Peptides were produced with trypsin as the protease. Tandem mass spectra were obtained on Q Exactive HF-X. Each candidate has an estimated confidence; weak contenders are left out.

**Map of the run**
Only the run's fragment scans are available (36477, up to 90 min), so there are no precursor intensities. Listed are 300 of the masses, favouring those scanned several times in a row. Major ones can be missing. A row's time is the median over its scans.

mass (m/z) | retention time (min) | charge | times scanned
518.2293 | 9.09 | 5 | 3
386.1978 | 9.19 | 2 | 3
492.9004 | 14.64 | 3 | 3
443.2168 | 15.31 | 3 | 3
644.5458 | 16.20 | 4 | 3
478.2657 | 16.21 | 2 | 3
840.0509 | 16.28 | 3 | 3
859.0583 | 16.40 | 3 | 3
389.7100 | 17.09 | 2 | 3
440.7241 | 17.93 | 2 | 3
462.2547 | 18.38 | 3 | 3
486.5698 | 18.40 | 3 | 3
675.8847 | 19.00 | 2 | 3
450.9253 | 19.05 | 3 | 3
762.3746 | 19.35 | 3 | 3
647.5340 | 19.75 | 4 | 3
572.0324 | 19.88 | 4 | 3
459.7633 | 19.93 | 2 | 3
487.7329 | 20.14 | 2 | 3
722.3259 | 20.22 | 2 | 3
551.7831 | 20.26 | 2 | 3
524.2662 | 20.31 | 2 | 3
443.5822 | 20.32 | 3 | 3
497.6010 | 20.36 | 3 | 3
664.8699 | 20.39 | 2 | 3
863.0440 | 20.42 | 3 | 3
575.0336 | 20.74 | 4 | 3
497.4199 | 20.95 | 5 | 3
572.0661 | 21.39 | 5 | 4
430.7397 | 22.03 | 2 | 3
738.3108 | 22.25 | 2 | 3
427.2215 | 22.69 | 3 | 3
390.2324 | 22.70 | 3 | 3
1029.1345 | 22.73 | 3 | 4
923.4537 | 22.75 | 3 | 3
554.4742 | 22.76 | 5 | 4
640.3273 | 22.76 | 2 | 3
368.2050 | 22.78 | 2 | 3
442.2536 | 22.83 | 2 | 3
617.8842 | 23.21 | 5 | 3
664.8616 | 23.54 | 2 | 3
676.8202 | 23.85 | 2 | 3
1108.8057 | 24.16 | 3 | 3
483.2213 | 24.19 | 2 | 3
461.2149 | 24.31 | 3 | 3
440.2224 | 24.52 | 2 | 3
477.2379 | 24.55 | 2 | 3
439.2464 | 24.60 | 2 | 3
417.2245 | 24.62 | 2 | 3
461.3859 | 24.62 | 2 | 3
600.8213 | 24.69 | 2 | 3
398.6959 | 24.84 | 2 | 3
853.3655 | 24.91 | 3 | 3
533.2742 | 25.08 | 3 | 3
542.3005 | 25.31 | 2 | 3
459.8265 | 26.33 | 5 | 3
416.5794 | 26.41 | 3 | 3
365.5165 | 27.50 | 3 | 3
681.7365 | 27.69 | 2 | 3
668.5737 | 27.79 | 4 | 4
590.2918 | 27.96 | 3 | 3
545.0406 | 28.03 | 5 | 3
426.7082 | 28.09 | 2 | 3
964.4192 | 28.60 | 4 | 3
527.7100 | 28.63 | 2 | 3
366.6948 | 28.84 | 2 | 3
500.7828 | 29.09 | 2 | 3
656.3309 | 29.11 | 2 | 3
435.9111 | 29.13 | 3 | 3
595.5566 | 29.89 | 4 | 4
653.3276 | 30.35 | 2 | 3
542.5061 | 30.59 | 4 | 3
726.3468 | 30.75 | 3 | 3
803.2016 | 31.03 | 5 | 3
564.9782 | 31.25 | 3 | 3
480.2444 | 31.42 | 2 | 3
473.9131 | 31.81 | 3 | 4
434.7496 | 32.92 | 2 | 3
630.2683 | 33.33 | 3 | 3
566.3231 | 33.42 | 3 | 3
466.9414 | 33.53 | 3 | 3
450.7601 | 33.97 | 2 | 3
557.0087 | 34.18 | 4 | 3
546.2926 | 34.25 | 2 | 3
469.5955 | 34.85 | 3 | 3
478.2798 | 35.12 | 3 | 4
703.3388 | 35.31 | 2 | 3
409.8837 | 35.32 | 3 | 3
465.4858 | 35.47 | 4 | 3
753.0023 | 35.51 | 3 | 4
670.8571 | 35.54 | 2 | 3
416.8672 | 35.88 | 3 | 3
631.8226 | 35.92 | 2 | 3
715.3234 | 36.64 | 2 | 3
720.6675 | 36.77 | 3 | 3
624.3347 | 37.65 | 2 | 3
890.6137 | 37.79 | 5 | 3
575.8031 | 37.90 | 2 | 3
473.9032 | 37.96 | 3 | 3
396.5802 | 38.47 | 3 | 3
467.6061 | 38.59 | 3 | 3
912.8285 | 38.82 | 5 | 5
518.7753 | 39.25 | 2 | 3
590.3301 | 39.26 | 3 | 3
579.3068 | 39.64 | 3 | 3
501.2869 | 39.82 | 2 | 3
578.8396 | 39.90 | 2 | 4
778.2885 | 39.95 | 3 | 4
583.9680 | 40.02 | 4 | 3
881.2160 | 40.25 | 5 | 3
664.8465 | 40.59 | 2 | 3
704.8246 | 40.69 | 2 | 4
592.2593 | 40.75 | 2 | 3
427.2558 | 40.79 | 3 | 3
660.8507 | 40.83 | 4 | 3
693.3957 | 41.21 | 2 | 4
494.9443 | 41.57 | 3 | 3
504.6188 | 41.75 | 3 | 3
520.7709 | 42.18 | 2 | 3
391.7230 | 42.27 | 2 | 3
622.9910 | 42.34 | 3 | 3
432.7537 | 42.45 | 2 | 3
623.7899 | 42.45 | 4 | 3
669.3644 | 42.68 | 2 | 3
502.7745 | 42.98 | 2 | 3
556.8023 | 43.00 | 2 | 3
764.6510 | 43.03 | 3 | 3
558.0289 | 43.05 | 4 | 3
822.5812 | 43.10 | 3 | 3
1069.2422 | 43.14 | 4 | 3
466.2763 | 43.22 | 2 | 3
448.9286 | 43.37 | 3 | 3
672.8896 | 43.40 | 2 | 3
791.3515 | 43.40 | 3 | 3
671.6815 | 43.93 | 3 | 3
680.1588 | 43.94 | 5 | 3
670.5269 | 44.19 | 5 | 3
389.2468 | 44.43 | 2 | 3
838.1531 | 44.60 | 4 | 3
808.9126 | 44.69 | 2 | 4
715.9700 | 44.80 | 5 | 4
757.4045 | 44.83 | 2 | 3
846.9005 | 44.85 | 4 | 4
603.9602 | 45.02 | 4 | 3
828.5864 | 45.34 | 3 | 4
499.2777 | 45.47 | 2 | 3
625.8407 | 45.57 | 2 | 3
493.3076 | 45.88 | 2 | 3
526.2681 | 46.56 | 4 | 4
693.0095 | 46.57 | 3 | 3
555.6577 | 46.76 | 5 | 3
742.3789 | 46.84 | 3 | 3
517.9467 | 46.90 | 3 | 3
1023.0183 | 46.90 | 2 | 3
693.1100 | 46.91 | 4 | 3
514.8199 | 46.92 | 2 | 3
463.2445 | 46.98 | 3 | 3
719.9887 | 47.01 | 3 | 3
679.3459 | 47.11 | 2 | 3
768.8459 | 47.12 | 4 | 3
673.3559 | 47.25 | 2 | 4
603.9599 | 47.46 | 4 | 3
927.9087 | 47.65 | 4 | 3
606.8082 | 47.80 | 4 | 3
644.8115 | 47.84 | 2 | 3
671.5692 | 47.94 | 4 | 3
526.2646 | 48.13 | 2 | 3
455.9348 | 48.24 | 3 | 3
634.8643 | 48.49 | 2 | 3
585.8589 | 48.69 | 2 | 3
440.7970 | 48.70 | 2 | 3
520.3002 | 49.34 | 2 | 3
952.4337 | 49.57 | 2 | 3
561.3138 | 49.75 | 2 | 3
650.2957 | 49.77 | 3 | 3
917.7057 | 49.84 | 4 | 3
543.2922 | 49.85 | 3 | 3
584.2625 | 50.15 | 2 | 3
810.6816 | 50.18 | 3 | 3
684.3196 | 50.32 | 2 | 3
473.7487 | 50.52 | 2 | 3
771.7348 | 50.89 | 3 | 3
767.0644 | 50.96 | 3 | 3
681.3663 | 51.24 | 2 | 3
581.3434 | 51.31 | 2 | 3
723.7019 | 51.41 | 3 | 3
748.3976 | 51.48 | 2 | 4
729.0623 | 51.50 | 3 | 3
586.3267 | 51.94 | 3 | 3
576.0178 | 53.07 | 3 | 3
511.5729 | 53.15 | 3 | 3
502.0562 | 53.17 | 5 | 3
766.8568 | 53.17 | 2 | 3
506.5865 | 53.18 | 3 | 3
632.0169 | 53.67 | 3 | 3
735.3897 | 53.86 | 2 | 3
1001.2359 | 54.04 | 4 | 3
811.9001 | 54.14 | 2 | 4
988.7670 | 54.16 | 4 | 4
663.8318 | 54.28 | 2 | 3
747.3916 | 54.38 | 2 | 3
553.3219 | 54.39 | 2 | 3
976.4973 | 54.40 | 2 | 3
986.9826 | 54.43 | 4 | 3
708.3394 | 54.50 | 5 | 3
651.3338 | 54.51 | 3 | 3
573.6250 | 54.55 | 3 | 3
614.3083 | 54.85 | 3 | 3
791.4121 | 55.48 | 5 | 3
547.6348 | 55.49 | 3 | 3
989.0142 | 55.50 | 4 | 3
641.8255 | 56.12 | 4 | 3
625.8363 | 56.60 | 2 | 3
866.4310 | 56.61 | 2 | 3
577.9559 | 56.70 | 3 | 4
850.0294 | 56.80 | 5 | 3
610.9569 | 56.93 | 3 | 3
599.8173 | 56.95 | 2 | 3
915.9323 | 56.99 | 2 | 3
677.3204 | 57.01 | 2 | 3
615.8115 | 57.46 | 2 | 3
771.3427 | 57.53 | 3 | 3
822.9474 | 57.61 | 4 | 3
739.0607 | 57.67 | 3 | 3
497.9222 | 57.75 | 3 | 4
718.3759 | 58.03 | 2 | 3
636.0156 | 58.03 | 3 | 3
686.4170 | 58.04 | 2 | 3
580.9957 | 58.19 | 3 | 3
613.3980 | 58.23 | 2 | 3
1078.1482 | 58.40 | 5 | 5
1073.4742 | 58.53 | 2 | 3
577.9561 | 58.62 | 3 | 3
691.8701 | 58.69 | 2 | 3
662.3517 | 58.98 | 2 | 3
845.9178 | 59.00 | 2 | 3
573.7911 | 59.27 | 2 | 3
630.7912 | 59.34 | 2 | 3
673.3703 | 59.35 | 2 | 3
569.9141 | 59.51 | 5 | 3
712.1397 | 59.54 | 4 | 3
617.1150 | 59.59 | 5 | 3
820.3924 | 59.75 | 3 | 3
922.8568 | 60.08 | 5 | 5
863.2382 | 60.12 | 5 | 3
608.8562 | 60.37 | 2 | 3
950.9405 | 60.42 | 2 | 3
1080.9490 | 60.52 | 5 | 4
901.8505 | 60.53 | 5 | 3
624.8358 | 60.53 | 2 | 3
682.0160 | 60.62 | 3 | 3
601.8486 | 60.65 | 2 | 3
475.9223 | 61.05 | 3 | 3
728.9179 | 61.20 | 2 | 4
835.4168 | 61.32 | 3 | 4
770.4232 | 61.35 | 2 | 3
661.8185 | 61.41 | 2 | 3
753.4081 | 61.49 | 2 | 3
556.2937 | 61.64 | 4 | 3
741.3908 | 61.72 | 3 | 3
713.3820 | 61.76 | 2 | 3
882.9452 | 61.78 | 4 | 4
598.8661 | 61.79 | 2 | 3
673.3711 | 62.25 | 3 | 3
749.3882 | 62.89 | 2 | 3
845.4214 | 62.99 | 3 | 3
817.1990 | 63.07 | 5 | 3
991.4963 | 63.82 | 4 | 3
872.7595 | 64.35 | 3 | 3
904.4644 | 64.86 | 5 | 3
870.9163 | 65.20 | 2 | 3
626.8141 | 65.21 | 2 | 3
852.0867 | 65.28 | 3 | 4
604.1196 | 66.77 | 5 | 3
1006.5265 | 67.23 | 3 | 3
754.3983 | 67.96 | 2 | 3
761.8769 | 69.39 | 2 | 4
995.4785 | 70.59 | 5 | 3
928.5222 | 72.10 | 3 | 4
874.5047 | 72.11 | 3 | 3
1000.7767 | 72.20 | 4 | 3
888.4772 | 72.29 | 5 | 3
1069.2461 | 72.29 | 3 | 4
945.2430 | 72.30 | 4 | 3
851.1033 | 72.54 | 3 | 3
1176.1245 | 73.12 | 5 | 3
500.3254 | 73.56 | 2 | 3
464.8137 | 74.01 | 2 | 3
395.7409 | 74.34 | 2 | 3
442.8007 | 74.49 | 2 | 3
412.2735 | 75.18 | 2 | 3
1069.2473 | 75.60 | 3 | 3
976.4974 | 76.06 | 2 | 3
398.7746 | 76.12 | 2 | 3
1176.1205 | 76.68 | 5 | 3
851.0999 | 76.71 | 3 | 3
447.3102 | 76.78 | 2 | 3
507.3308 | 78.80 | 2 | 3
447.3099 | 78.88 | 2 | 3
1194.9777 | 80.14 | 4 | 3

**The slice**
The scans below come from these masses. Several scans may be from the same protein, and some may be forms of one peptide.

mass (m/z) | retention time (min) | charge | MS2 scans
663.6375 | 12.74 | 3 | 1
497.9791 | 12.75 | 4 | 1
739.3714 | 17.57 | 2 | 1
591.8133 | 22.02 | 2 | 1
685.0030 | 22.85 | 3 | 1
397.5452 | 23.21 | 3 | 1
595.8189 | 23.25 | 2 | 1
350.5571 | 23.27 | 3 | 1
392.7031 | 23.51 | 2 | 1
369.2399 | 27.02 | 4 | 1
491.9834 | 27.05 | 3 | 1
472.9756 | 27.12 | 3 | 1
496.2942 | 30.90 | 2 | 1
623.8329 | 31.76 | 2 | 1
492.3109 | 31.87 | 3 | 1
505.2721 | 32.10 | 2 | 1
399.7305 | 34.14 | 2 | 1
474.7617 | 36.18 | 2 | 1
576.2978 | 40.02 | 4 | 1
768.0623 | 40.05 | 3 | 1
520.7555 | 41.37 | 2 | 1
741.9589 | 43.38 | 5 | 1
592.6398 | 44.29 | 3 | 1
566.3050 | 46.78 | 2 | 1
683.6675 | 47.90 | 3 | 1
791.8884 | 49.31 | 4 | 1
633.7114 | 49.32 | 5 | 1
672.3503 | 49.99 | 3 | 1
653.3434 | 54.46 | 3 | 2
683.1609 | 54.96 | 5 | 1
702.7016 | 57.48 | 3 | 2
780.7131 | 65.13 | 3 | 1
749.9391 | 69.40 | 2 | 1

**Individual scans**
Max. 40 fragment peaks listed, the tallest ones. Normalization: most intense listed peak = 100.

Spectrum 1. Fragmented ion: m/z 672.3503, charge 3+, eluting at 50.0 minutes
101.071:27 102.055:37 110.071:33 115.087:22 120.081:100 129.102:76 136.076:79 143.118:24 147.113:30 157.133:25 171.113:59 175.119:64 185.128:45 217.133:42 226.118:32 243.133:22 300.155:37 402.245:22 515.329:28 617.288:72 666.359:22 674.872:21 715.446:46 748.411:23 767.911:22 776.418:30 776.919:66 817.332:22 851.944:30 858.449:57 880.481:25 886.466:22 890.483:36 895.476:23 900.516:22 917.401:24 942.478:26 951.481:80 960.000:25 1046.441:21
Shortlist:
- LGEYGFQNE(+57.02)LIVRYTR (35%)
- something unlisted (65%)
Fragment assignments: immonium F at 120.081; y15++ at 951.481; immonium Y at 136.076; y12++ at 776.919; y1 at 175.119; b2 at 171.113; y13++ at 858.449; immonium E at 102.055; b3 at 300.155; immonium Q at 101.071; y15-H2O++ at 942.478; a2 at 143.118; y11++ at 748.411; y12-H2O++ at 767.911; y10++ at 674.872

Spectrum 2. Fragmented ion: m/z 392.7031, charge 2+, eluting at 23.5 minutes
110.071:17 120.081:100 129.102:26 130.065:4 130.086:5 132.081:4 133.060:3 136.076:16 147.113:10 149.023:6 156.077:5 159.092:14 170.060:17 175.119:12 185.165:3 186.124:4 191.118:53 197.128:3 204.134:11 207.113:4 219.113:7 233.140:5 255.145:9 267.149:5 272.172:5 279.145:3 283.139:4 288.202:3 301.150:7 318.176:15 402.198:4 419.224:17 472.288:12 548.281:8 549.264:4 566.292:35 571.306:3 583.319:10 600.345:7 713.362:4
Shortlist:
- AFFTNGK (99%)
Fragment assignments: immonium F at 120.081; a2 at 191.118; y5 at 566.292; y1-H2O at 129.102; y4 at 419.224; y3 at 318.176; y2 at 204.134; y1 at 147.113; y5-H2O at 548.281; b2 at 219.113; y3-NH3 at 301.150; y1-NH3 at 130.086; y4-NH3 at 402.198; y6 at 713.362; y2-H2O at 186.124; y5-NH3 at 549.264

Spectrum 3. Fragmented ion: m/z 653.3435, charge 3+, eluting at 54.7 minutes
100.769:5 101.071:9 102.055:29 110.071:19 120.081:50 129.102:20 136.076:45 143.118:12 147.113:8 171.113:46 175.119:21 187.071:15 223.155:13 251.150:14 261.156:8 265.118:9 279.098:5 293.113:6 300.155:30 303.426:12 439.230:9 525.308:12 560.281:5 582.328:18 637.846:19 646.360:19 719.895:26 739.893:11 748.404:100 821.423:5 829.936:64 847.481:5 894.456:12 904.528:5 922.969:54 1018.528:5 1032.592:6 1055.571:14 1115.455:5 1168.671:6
Shortlist:
- LGEYGFQNELIVRYTR (99%)
Fragment assignments: y12++ at 748.404; y13++ at 829.936; y15++ at 922.969; immonium F at 120.081; b2 at 171.113; immonium Y at 136.076; b3 at 300.155; immonium E at 102.055; y11++ at 719.895; y1 at 175.119; y10++ at 646.360; y10-NH3++ at 637.846; y9++ at 582.328; int(GE) at 187.071; y14++ at 894.456; y8++ at 525.308; a2 at 143.118; y12-NH3++ at 739.893; y3 at 439.230; immonium Q at 101.071; int(YT) at 265.118; int(EY) at 293.113; y8-NH3 at 1032.592; y13-NH3++ at 821.423

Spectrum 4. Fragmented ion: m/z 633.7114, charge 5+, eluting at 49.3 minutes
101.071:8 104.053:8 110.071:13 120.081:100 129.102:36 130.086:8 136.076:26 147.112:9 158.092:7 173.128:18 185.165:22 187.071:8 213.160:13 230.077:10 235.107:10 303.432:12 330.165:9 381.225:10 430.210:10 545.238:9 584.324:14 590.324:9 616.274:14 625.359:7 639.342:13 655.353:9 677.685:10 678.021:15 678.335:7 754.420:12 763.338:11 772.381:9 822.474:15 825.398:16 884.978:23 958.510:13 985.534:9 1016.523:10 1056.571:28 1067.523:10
Shortlist:
- MGIQDAFADNADFSGLTKDN(+0.98)GLKVSNVAHK (80%)
- something unlisted (20%)
Fragment assignments: immonium F at 120.081; y1-H2O at 129.102; y17++ at 884.978; y19+++ M+1 at 678.021; b6 at 616.274; y11++ at 584.324; y18+++ at 639.342; immonium H at 110.071; y18++ at 958.510; y7 at 754.420; b7 at 763.338; int(FS) at 235.107; y19+++ at 677.685; int(DN) at 230.077; b4 at 430.210; b5 at 545.238; y17+++ at 590.324; y1 at 147.112; y6 at 655.353; int(DA) at 187.071; y1-NH3 at 130.086; immonium Q at 101.071; immonium M at 104.053

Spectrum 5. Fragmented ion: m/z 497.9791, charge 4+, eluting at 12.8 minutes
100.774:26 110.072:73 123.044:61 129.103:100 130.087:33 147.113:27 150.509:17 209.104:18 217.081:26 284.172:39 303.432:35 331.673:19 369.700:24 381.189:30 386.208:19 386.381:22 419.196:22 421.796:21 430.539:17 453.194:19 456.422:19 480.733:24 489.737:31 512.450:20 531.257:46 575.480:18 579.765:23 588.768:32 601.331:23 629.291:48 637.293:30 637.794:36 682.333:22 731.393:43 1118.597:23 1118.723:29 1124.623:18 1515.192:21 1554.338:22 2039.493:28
Shortlist:
- KEQQDSPDGKDSFQDHK (99%)
Fragment assignments: y1-H2O at 129.103; immonium H at 110.072; b5 at 629.291; y9++ at 531.257; y2 at 284.172; y11++ M+1 at 637.794; y1-NH3 at 130.087; y10++ at 588.768; y11++ at 637.293; y6++ at 381.189; y1 at 147.113; y10-H2O++ at 579.765; b3 at 386.208

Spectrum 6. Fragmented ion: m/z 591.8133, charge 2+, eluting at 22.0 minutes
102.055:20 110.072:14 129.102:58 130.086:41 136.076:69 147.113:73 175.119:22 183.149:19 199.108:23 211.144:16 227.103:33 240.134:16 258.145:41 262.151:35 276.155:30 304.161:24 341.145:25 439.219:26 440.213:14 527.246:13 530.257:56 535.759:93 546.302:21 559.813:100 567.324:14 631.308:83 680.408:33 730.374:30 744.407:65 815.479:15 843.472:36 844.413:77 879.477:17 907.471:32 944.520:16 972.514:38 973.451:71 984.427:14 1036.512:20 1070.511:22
Shortlist:
- M(+15.99)RDVILYEK (99%)
Fragment assignments: parent-CH4SO++ at 559.813; y1 at 147.113; immonium Y at 136.076; b6 at 744.407; y1-H2O at 129.102; y2-H2O at 258.145; y1-NH3 at 130.086; b8-CH4SO at 972.514; b7-CH4SO at 843.472; b6-CH4SO at 680.408; b7 at 907.471; y2 at 276.155; y3 at 439.219; b8 at 1036.512; immonium E at 102.055; y7 at 879.477; b5-CH4SO at 567.324

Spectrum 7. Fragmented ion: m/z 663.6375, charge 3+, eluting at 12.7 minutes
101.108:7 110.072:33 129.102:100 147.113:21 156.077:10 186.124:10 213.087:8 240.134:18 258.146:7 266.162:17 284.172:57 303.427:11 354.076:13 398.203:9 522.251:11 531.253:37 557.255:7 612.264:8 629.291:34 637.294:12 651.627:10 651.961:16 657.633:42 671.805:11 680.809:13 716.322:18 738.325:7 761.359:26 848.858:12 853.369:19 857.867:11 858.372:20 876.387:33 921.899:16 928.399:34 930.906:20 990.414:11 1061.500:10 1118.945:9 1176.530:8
The same neutral mass as scan 5, at another charge and at about the same time. The peaks in common include that scan's b5, y1, y2, y9++ and y11++.
Shortlist:
- KEQQDSPDGKDSFQDHK (99%)
Fragment assignments: y1-H2O at 129.102; y2 at 284.172; parent-H2O+++ at 657.633; y9++ at 531.253; b5 at 629.291; b8 at 928.399; y7 at 876.387; immonium H at 110.072; y6 at 761.359; y1 at 147.113; y7-H2O at 858.372; y16++ at 930.906; b15++ at 853.369; b6 at 716.322; b2-H2O at 240.134; y2-H2O at 266.162; b16++ at 921.899; y12++ at 680.809; y11++ at 637.294; y12-H2O++ at 671.805; y15-NH3++ at 857.867; y9-H2O++ at 522.251; int(GK) at 186.124; y9 at 1061.500; int(PDGK) at 398.203; y10 at 1176.530; b5-NH3 at 612.264; int(PD) at 213.087; y13++ at 738.325; a1 at 101.108; b2 at 258.146

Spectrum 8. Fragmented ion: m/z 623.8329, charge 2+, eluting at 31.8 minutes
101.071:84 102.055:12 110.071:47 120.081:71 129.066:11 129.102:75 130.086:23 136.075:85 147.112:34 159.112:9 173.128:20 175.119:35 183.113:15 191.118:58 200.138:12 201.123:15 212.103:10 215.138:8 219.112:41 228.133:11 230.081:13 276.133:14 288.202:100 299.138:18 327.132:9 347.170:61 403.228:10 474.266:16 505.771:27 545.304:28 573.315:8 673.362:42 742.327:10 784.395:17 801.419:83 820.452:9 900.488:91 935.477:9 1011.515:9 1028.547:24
Shortlist:
- AFQVQQAADLR (99%)
Fragment assignments: y2 at 288.202; y8 at 900.488; immonium Q at 101.071; y7 at 801.419; immonium F at 120.081; b3 at 347.170; a2 at 191.118; y6 at 673.362; b2 at 219.112; y1 at 175.119; y5 at 545.304; y9-H2O++ at 505.771; y9 at 1028.547; y7-NH3 at 784.395; y4 at 474.266; int(FQ) at 276.133; int(QV-CO) at 200.138; int(QV) at 228.133; y3 at 403.228; y9-NH3 at 1011.515

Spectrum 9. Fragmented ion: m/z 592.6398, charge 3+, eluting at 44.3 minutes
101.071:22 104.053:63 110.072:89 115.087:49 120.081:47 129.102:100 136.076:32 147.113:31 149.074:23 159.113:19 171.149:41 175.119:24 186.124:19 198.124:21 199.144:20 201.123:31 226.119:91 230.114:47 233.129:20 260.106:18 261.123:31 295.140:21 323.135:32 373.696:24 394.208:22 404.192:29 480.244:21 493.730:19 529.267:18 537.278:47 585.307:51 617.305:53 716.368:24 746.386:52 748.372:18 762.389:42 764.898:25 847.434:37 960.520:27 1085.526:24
Shortlist:
- MQDLEAKLTPEMLTR (90%)
Fragment assignments: immonium M at 104.053; y6 at 746.386; y7 at 847.434; y8 at 960.520; y1 at 175.119; y6++ at 373.696; immonium Q at 101.071; y3-H2O++ at 186.124; b2 at 260.106

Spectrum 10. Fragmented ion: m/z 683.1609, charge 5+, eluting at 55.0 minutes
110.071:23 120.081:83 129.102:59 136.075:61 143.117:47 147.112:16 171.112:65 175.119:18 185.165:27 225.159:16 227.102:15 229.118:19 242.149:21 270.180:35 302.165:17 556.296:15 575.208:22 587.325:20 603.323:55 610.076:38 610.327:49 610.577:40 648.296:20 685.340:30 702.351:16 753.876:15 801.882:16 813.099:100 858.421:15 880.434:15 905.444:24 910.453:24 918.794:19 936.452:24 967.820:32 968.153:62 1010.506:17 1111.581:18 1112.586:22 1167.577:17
Shortlist:
- VAVIQFSDDPRVEFLLNVHSSKDEVQNAVR (90%)
Fragment assignments: y21+++ at 813.099; immonium F at 120.081; b2 at 171.112; y25+++ M+1 at 968.153; a2 at 143.117; b3 at 270.180; y25+++ at 967.820; y12++ at 685.340; immonium H at 110.071; y5 at 587.325; y24+++ at 918.794; y1 at 175.119; y26+++ at 1010.506

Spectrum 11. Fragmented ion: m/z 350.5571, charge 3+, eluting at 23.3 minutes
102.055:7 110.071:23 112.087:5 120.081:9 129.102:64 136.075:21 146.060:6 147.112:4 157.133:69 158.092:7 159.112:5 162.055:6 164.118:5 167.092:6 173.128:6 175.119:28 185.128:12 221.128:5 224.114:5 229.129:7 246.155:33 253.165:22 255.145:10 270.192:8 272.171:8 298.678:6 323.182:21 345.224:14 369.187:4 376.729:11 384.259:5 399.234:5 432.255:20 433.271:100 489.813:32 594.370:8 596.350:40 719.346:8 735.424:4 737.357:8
Shortlist:
- ALIRPINPR (99%)
Fragment assignments: y7++ at 433.271; a2 at 157.133; y5 at 596.350; y8++ at 489.813; y1 at 175.119; b2 at 185.128; y6++ at 376.729; y2-NH3 at 255.145; y2 at 272.171; int(IR) at 270.192; y1-NH3 at 158.092; y5++ at 298.678; immonium R-NH3 at 112.087; y3-NH3 at 369.187; y6-NH3 at 735.424

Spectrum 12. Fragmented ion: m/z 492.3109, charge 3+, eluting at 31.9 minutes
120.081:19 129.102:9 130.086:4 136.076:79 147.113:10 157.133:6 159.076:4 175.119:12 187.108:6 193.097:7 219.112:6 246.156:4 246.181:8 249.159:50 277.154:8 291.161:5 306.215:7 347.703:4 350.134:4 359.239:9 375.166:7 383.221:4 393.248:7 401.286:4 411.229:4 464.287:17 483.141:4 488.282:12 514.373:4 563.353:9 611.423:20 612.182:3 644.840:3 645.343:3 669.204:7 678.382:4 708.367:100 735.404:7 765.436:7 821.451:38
Shortlist:
- RHTK(+58.01)LAVPIILR (35%)
- something unlisted (65%)
Fragment assignments: y5 at 611.423; y1 at 175.119; b6 at 765.436; y5++ at 306.215; b4++ at 291.161; b6++ at 383.221; b5++ at 347.703; y3 at 401.286; y4 at 514.373

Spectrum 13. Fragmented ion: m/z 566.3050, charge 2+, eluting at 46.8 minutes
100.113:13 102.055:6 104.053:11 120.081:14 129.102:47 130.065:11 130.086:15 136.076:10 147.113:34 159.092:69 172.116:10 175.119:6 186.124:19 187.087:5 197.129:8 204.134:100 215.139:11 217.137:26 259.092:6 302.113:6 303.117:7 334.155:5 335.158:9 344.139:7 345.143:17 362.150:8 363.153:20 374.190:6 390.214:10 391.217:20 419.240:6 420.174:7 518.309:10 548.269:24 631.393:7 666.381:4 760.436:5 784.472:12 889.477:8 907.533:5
Shortlist:
- EIEEIVFPR (90%)
Fragment assignments: immonium F at 120.081; a2 at 215.139; y4 at 518.309; y7 at 889.477; y5 at 631.393; a1 at 102.055; y3 at 419.240; y1 at 175.119; y6 at 760.436

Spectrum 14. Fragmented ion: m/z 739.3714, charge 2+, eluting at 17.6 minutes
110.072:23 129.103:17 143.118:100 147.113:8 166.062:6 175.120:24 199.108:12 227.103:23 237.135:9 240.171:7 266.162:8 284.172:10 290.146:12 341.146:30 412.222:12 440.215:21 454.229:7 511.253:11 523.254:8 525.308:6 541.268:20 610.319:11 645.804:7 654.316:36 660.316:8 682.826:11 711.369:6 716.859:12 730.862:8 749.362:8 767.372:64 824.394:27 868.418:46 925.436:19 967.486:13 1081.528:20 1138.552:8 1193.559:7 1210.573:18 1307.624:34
Shortlist:
- (+57.02)-LPENVTPEEQHK (85%)
- something unlisted (15%)
Fragment assignments: a1 at 143.118; y6 at 767.372; y7 at 868.418; y11++ at 654.316; y11 at 1307.624; int(PEN) at 341.146; immonium H at 110.072; int(PE) at 227.103; int(PENV) at 440.215; y9 at 1081.528; y4 at 541.268; y10 at 1210.573; y1-H2O at 129.103; y8 at 967.486; int(NVTP) at 412.222; int(TP) at 199.108; b4 at 511.253; b5 at 610.319; y2 at 284.172; y2-H2O at 266.162; y1 at 147.113; parent-NH3++ at 730.862; y6-H2O at 749.362; y11-NH3++ at 645.804; a2 at 240.171; b6 at 711.369

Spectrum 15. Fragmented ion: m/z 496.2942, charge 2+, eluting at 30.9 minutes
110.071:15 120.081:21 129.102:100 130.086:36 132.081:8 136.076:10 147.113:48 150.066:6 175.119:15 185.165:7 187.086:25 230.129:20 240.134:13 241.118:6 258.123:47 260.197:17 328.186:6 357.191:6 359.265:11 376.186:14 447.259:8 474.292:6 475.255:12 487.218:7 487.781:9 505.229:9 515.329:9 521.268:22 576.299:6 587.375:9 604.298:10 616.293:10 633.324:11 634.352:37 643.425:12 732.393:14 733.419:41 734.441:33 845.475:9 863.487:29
Shortlist:
- KEFLDVIK (99%)
Fragment assignments: y1-H2O at 129.102; y1 at 147.113; y1-NH3 at 130.086; y6 at 734.441; y7 at 863.487; immonium F at 120.081; y2 at 260.197; b6 at 732.393; int(FLD) at 376.186; b2-H2O at 240.134; int(FLDV) at 475.255; b5 at 633.324; y3 at 359.265; b5-NH3 at 616.293; b7 at 845.475; int(EFLD) at 505.229; parent-NH3++ at 487.781; y5 at 587.375; int(LDV) at 328.186; y4 at 474.292; b2-NH3 at 241.118

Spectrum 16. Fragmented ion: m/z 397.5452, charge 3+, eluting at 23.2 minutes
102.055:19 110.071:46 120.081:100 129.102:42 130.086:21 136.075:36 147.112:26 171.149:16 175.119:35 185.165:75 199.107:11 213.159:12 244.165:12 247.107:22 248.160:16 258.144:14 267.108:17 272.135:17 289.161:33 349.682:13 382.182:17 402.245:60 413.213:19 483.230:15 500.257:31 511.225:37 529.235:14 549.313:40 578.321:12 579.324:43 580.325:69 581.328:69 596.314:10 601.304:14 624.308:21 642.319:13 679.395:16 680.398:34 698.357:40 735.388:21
Shortlist:
- ENRELFINR (90%)
Fragment assignments: immonium F at 120.081; y3 at 402.245; y4 at 549.313; b4-H2O at 511.225; y1 at 175.119; y2 at 289.161; b5-H2O at 624.308; a1 at 102.055; b3-H2O at 382.182; y2-NH3 at 272.135; b4 at 529.235; b5 at 642.319

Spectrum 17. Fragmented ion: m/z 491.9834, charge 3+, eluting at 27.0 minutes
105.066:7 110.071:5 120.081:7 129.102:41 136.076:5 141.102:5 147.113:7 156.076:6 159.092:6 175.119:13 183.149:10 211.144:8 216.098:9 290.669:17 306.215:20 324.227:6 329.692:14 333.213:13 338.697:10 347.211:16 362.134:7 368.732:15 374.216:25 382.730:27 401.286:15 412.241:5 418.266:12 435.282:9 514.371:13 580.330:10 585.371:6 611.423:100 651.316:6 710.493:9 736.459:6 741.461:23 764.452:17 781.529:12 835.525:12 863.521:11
Shortlist:
- RHTK(+57.02)LAVPIILR (35%)
- RH(+57.02)TKLAVPIILR (30%)
- (+57.02)-RHTKLAVPIILR (5%)
- something unlisted (30%)
Fragment assignments (first sequence): y5 at 611.423; b6++ at 382.730; b6-NH3++ at 374.216; y5++ at 306.215; b4++ at 290.669; b6 at 764.452; b5++ at 347.211; y3 at 401.286; y1 at 175.119; y4 at 514.371; a7 at 835.525; y7 at 781.529; b7 at 863.521; int(PI-CO) at 183.149; b5-NH3++ at 338.697; b4 at 580.330; y6 at 710.493; int(PI) at 211.144; int(PII) at 324.227; a6 at 736.459; immonium H at 110.071

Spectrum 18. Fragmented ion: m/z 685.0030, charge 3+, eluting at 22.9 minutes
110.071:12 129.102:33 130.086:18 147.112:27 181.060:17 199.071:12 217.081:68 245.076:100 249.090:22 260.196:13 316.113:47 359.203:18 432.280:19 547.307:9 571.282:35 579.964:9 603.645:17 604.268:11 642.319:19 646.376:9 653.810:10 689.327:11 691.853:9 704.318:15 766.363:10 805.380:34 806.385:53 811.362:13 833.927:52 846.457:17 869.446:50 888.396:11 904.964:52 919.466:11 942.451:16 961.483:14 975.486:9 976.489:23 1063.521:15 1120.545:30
Shortlist:
- DEAAGNLRQHDAEVDATLK (99%)
Fragment assignments: b2 at 245.076; a2 at 217.081; y15++ at 833.927; y17++ at 904.964; y16++ at 869.446; b3 at 316.113; y1-H2O at 129.102; y1 at 147.112; y4 at 432.280; y1-NH3 at 130.086; y8 at 846.457; y17+++ at 603.645; b13++ at 704.318; y9 at 961.483; y2 at 260.196; b15++ at 811.362; immonium H at 110.071; b17-H2O++ at 888.396; y5 at 547.307; y12++ at 691.853; y6 at 646.376; y16+++ at 579.964

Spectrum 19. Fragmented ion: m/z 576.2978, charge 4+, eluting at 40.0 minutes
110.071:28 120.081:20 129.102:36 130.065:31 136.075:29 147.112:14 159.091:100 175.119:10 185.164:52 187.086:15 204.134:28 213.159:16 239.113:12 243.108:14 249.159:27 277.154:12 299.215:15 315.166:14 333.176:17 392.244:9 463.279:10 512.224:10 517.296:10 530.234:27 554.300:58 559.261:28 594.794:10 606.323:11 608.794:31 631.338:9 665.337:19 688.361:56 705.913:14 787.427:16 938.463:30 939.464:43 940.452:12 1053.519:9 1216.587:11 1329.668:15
Shortlist:
- YLKTEHESEVLWVGNAIEGK (99%)
Fragment assignments: immonium W at 159.091; y7 at 688.361; int(VL-CO) at 185.164; y1-H2O at 129.102; b10++ at 608.794; immonium Y at 136.075; b9++ at 559.261; immonium H at 110.071; y2 at 204.134; a2 at 249.159; b11++ at 665.337; y3 at 333.176; int(VL) at 213.159; y8 at 787.427; b11 at 1329.668; int(GNA) at 243.108; y1 at 147.112; y3-H2O at 315.166; b2 at 277.154; y17-H2O++ at 940.452; b10 at 1216.587; y5 at 517.296; y6 at 631.338

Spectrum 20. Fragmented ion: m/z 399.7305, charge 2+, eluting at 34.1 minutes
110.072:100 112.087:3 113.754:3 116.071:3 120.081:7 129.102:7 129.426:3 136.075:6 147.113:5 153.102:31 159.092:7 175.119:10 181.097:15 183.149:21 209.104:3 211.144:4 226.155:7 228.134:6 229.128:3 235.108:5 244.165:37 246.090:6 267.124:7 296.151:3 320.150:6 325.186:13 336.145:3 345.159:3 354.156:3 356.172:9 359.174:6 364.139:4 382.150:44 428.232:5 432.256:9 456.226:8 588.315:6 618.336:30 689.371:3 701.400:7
Shortlist:
- PLNMVPK (99%)
Fragment assignments: y2 at 244.165; a2 at 183.149; b3 at 325.186; b4 at 456.226; y2-H2O at 226.155; y6 at 701.400; y1-H2O at 129.102; int(LNM) at 359.174; y5 at 588.315; a4 at 428.232; y1 at 147.113; b2 at 211.144; y4-NH3++ at 229.128; int(NMV) at 345.159

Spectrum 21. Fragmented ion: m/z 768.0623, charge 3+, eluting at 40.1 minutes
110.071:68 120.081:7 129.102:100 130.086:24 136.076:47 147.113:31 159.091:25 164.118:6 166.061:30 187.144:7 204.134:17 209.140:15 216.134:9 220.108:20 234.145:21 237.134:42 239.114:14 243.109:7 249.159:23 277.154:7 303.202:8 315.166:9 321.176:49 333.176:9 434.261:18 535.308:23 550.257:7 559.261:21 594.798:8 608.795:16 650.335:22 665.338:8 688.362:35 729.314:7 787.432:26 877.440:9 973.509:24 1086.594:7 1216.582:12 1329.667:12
Same neutral mass as scan 19, at another charge and at about the same time. Recurring here: scan 19's b10++, b11, b11++, y1, y2, y3, y7 and y8.
Shortlist:
- YLKTEHESEVLWVGNAIEGK (90%)
Fragment assignments: y1-H2O at 129.102; immonium H at 110.071; immonium Y at 136.076; y7 at 688.362; y1 at 147.113; y8 at 787.432; immonium W at 159.091; y1-NH3 at 130.086; y9 at 973.509; a2 at 249.159; b9++ at 559.261; y2 at 204.134; b10++ at 608.795; b11 at 1329.667; b10 at 1216.582; y3 at 333.176; y3-H2O at 315.166; b11++ at 665.338; int(GNA) at 243.109; b9-H2O++ at 550.257; y10 at 1086.594; b2 at 277.154

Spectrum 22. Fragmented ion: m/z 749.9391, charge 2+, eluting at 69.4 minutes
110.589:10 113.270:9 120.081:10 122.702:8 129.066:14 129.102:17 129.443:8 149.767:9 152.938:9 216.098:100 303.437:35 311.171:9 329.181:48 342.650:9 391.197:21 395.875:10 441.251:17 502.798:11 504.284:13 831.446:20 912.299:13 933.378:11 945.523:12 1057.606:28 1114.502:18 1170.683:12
Shortlist:
- TNLILLNYIFFK (99%)
Fragment assignments: b2 at 216.098; b3 at 329.181; y8 at 1057.606; int(LNY) at 391.197; y6 at 831.446; y3 at 441.251; y1-H2O at 129.102; int(LLNY) at 504.284; b8 at 945.523; y9 at 1170.683; immonium F at 120.081; b3-H2O at 311.171

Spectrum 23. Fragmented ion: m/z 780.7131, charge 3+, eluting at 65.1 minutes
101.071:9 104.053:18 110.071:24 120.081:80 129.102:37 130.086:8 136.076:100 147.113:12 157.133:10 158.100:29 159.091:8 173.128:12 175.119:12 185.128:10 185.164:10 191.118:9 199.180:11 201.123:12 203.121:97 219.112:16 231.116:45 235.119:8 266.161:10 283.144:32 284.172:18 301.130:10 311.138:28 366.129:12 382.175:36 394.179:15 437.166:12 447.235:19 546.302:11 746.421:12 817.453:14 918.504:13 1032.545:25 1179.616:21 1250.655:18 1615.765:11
Shortlist:
- MVYFAISDYAFNTASLVYHK (99%)
Fragment assignments: immonium Y at 136.076; a2 at 203.121; immonium F at 120.081; b2 at 231.116; y1-H2O at 129.102; int(YFA) at 382.175; int(YF-CO) at 283.144; int(YF) at 311.138; y9 at 1032.545; immonium H at 110.071; y10 at 1179.616; y3 at 447.235; y11 at 1250.655; immonium M at 104.053; y2 at 284.172; int(FA) at 219.112; b3 at 394.179; y7 at 817.453; y8 at 918.504; int(SDY) at 366.129; int(SDYA) at 437.166; int(IS-CO) at 173.128; int(IS) at 201.123; y6 at 746.421; y1 at 147.113; y14 at 1615.765; y4 at 546.302; int(YH) at 301.130; int(AI) at 185.128; int(AI-CO) at 157.133; y2-H2O at 266.161; int(FA-CO) at 191.118; y1-NH3 at 130.086

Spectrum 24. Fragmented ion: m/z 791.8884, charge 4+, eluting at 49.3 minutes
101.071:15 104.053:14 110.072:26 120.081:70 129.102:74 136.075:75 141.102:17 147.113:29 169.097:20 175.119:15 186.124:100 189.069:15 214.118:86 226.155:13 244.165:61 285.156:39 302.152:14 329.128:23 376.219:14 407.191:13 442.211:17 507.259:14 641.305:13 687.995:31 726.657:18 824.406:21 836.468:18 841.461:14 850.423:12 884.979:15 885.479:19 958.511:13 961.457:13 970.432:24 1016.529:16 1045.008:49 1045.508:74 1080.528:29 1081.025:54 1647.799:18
Shortlist:
- MGIQDAFADNADFSGLTKDN(+0.98)GLKVSNVAHK (30%)
- MGIQDAFADNADFSGLTKDNGLKVSN(+0.98)VAHK (5%)
- something unlisted (65%)
Fragment assignments (first sequence): y1-H2O at 129.102; immonium F at 120.081; y1 at 147.113; immonium H at 110.072; y17++ M+1 at 885.479; immonium Q at 101.071; b2 at 189.069; y17++ at 884.979; y16++ at 841.461; b3 at 302.152; immonium M at 104.053; y18++ at 958.511; y24+++ at 850.423

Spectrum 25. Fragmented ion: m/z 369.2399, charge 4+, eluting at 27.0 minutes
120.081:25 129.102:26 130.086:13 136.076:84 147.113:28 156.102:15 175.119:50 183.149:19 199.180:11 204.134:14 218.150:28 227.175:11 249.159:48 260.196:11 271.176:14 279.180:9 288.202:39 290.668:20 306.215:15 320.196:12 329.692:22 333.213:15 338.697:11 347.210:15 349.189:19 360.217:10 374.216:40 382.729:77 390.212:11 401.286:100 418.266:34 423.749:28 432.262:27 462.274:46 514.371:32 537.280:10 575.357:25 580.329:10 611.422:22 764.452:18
Shortlist:
- RHTK(+57.02)LAVPIILR (40%)
- RH(+57.02)TKLAVPIILR (30%)
- something unlisted (30%)
Fragment assignments (first sequence): y3 at 401.286; b6++ at 382.729; y1 at 175.119; b6-NH3++ at 374.216; y2 at 288.202; y4 at 514.371; b7-NH3++ at 423.749; b7++ at 432.262; y5 at 611.422; b4++ at 290.668; b6 at 764.452; b5++ at 347.210; y5++ at 306.215; y2-NH3 at 271.176; b5-NH3++ at 338.697; int(II) at 227.175; int(II-CO) at 199.180; b4 at 580.329

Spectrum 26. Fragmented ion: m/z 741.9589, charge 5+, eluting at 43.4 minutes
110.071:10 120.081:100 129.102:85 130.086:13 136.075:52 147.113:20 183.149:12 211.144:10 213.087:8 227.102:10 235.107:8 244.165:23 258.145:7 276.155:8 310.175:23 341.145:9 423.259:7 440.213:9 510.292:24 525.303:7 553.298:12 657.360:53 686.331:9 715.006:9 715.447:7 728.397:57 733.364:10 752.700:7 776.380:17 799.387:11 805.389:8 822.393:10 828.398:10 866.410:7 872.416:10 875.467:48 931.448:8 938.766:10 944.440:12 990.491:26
Shortlist:
- LPENVTPEEQHKGTSVDGHSLASSNTDFAFSLYK (90%)
Fragment assignments: immonium F at 120.081; y1-H2O at 129.102; y6 at 728.397; y5 at 657.360; immonium Y at 136.075; y7 at 875.467; y8 at 990.491; y4 at 510.292; y2 at 310.175; y1 at 147.113; b22+++ at 776.380; y1-NH3 at 130.086; b27+++ at 944.440; b5 at 553.298; a2 at 183.149; immonium H at 110.071; int(PE) at 227.102; b2 at 211.144; b25+++ at 872.416; int(PENV) at 440.213; int(PEN) at 341.145; b20+++ at 715.006; int(FS) at 235.107; b17++ at 931.448; b23+++ at 805.389; a5 at 525.303; y3 at 423.259; b21+++ at 752.700

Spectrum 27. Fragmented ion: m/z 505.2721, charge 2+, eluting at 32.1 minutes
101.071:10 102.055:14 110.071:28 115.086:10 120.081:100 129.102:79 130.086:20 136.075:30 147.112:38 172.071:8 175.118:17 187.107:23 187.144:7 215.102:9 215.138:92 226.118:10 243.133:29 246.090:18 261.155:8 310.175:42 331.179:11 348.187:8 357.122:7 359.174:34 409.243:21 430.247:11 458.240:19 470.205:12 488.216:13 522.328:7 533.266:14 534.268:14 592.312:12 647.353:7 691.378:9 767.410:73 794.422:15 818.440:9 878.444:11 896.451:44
Shortlist:
- IEGGMLVYK (99%)
Fragment assignments: a2 at 215.138; y1-H2O at 129.102; y7 at 767.410; y8 at 896.451; y2 at 310.175; y1 at 147.112; int(GGML) at 359.174; immonium Y at 136.075; b2 at 243.133; y3 at 409.243; y1-NH3 at 130.086; int(GGM) at 246.090; immonium E at 102.055; b5 at 488.216; b5-H2O at 470.205; y8-H2O at 878.444; y4 at 522.328

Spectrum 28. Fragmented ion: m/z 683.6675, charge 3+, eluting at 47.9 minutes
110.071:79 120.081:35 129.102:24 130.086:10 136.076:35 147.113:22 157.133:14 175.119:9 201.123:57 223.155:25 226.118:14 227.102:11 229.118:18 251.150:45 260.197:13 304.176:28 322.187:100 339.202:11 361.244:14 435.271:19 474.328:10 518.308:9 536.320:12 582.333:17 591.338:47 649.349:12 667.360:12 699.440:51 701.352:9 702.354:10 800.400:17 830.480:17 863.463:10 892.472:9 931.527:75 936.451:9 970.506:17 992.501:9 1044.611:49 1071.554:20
Shortlist:
- DIFTSDADLTGISNHSSIR (90%)
Fragment assignments: immonium H at 110.071; a2 at 201.123; immonium F at 120.081; y10 at 1071.554; b2 at 229.118; y7 at 800.400; y9 at 970.506; y1 at 175.119
Probably co-isolated: AIHLTMPQLTLK [z=2] - y1 at 147.113; y2 at 260.197; b3 at 322.187; y3 at 361.244; b4 at 435.271; y4 at 474.328; b5 at 536.320; b6 at 667.360; y6 at 699.440; y7 at 830.480; b8 at 892.472; y8 at 931.527; y9 at 1044.611

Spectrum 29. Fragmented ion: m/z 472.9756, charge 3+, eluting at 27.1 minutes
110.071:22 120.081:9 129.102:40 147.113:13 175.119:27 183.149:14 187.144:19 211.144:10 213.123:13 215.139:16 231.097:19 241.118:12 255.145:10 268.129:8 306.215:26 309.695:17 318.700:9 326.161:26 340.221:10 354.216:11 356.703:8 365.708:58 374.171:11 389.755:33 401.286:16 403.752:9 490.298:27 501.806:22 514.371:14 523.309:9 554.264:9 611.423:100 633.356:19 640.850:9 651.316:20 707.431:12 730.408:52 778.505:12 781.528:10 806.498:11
Shortlist:
- RHTKLAVPIILR (99%)
Fragment assignments: y5 at 611.423; y1 at 175.119; y5++ at 306.215; immonium H at 110.071; b5-H2O++ at 309.695; y3 at 401.286; y4 at 514.371; a7 at 778.505; b6 at 707.431; b6++ at 354.216; b7 at 806.498; y7 at 781.528; b5++ at 318.700; b4 at 523.309; b7++ at 403.752

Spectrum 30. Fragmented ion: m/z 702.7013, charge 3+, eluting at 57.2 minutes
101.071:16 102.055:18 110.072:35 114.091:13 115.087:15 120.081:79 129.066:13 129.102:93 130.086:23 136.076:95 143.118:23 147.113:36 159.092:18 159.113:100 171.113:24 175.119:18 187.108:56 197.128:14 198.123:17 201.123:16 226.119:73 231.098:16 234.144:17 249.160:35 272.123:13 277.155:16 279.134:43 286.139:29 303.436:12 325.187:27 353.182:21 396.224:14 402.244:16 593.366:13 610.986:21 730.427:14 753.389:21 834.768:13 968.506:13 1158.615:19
Shortlist:
- IYPQVAFEGEELHVTFVK (90%)
Fragment assignments: immonium Y at 136.076; y1-H2O at 129.102; immonium F at 120.081; y1 at 147.113; a2 at 249.160; immonium H at 110.072; int(PQV) at 325.187; y1-NH3 at 130.086; y13++ at 753.389; y10 at 1158.615; immonium E at 102.055; immonium Q at 101.071; b2 at 277.155; int(PQVA) at 396.224; y3++ at 197.128; y6 at 730.427; y5 at 593.366

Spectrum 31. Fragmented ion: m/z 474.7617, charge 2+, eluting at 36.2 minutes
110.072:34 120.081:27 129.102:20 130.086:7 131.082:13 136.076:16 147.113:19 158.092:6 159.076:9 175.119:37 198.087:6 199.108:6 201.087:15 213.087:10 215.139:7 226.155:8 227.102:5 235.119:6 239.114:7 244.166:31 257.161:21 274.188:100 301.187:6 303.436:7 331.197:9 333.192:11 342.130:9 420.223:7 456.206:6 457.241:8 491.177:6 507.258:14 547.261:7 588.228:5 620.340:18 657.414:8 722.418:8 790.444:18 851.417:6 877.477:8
Shortlist:
- ASGLLSSWK (99%)
Fragment assignments: y1-H2O at 129.102; y1 at 147.113; y7 at 790.444; y5 at 620.340; y4 at 507.258; a2 at 131.082; y2 at 333.192; b2 at 159.076; y8 at 877.477; y3 at 420.223; y1-NH3 at 130.086; b3-H2O at 198.087

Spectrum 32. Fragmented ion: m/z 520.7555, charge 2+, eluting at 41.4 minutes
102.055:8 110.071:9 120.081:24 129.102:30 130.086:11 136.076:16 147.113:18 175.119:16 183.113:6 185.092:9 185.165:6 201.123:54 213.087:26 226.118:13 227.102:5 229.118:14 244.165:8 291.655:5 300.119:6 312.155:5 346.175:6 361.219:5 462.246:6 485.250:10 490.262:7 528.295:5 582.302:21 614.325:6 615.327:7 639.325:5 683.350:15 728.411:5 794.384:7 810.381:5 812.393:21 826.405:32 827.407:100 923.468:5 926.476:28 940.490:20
Shortlist:
- DLETPYFR (99%)
Fragment assignments: a2 at 201.123; immonium F at 120.081; y4 at 582.302; y6 at 812.393; immonium Y at 136.076; y1 at 175.119; y5 at 683.350; b2 at 229.118; y3 at 485.250; immonium E at 102.055; y6-H2O at 794.384; y4++ at 291.655

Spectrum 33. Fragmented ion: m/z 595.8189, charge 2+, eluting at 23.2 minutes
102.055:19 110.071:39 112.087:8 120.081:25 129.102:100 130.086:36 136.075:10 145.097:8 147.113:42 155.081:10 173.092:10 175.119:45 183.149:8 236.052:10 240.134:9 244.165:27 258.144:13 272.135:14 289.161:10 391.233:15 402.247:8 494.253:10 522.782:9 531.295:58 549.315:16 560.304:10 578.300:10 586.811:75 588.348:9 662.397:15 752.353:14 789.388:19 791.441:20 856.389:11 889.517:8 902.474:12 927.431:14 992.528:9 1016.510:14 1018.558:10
The same neutral mass as scan 16, at another charge and at about the same time. Recurring here: scan 16's y1, y2, y3 and y4.
Shortlist:
- ENRELFINR (99%)
Fragment assignments: parent-H2O++ at 586.811; y8++ at 531.295; y1 at 175.119; immonium F at 120.081; y6 at 791.441; b6 at 789.388; a1 at 102.055; y4 at 549.315; y5 at 662.397; y2-NH3 at 272.135; b8 at 1016.510; b7 at 902.474; y2 at 289.161; y8-NH3++ at 522.782; immonium R-NH3 at 112.087; y3 at 402.247

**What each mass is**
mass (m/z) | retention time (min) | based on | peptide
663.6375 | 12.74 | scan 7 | KEQQDSPDGKDSFQDHK
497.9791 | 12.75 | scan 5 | KEQQDSPDGKDSFQDHK
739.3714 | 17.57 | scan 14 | (+57.02)-LPENVTPEEQHK
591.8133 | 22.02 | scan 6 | M(+15.99)RDVILYEK
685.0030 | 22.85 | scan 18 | DEAAGNLRQHDAEVDATLK
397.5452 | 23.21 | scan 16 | ENRELFINR
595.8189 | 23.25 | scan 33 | ENRELFINR
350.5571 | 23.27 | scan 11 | ALIRPINPR
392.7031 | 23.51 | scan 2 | AFFTNGK
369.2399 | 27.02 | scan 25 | RHTK(+57.02)LAVPIILR (only a guess)
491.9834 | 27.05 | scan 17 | RHTK(+57.02)LAVPIILR (only a guess)
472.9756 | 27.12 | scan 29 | RHTKLAVPIILR
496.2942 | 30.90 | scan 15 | KEFLDVIK
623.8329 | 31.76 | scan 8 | AFQVQQAADLR
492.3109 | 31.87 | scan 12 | RHTK(+58.01)LAVPIILR (only a guess)
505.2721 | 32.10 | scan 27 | IEGGMLVYK
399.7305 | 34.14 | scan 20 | PLNMVPK
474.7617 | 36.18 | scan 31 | ASGLLSSWK
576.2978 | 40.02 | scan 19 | YLKTEHESEVLWVGNAIEGK
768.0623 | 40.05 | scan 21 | YLKTEHESEVLWVGNAIEGK
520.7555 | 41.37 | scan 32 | DLETPYFR
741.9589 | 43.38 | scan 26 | LPENVTPEEQHKGTSVDGHSLASSNTDFAFSLYK
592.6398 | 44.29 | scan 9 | MQDLEAKLTPEMLTR
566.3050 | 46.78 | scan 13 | EIEEIVFPR
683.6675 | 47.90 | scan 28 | DIFTSDADLTGISNHSSIR
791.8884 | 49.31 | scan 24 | MGIQDAFADNADFSGLTKDN(+0.98)GLKVSNVAHK (only a guess)
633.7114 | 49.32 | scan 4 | MGIQDAFADNADFSGLTKDN(+0.98)GLKVSNVAHK (uncertain)
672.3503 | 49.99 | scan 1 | LGEYGFQNE(+57.02)LIVRYTR (only a guess)
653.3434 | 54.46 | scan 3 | LGEYGFQNELIVRYTR
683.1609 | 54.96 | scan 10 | VAVIQFSDDPRVEFLLNVHSSKDEVQNAVR
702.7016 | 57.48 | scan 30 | IYPQVAFEGEELHVTFVK
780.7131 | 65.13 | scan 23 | MVYFAISDYAFNTASLVYHK
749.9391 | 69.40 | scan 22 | TNLILLNYIFFK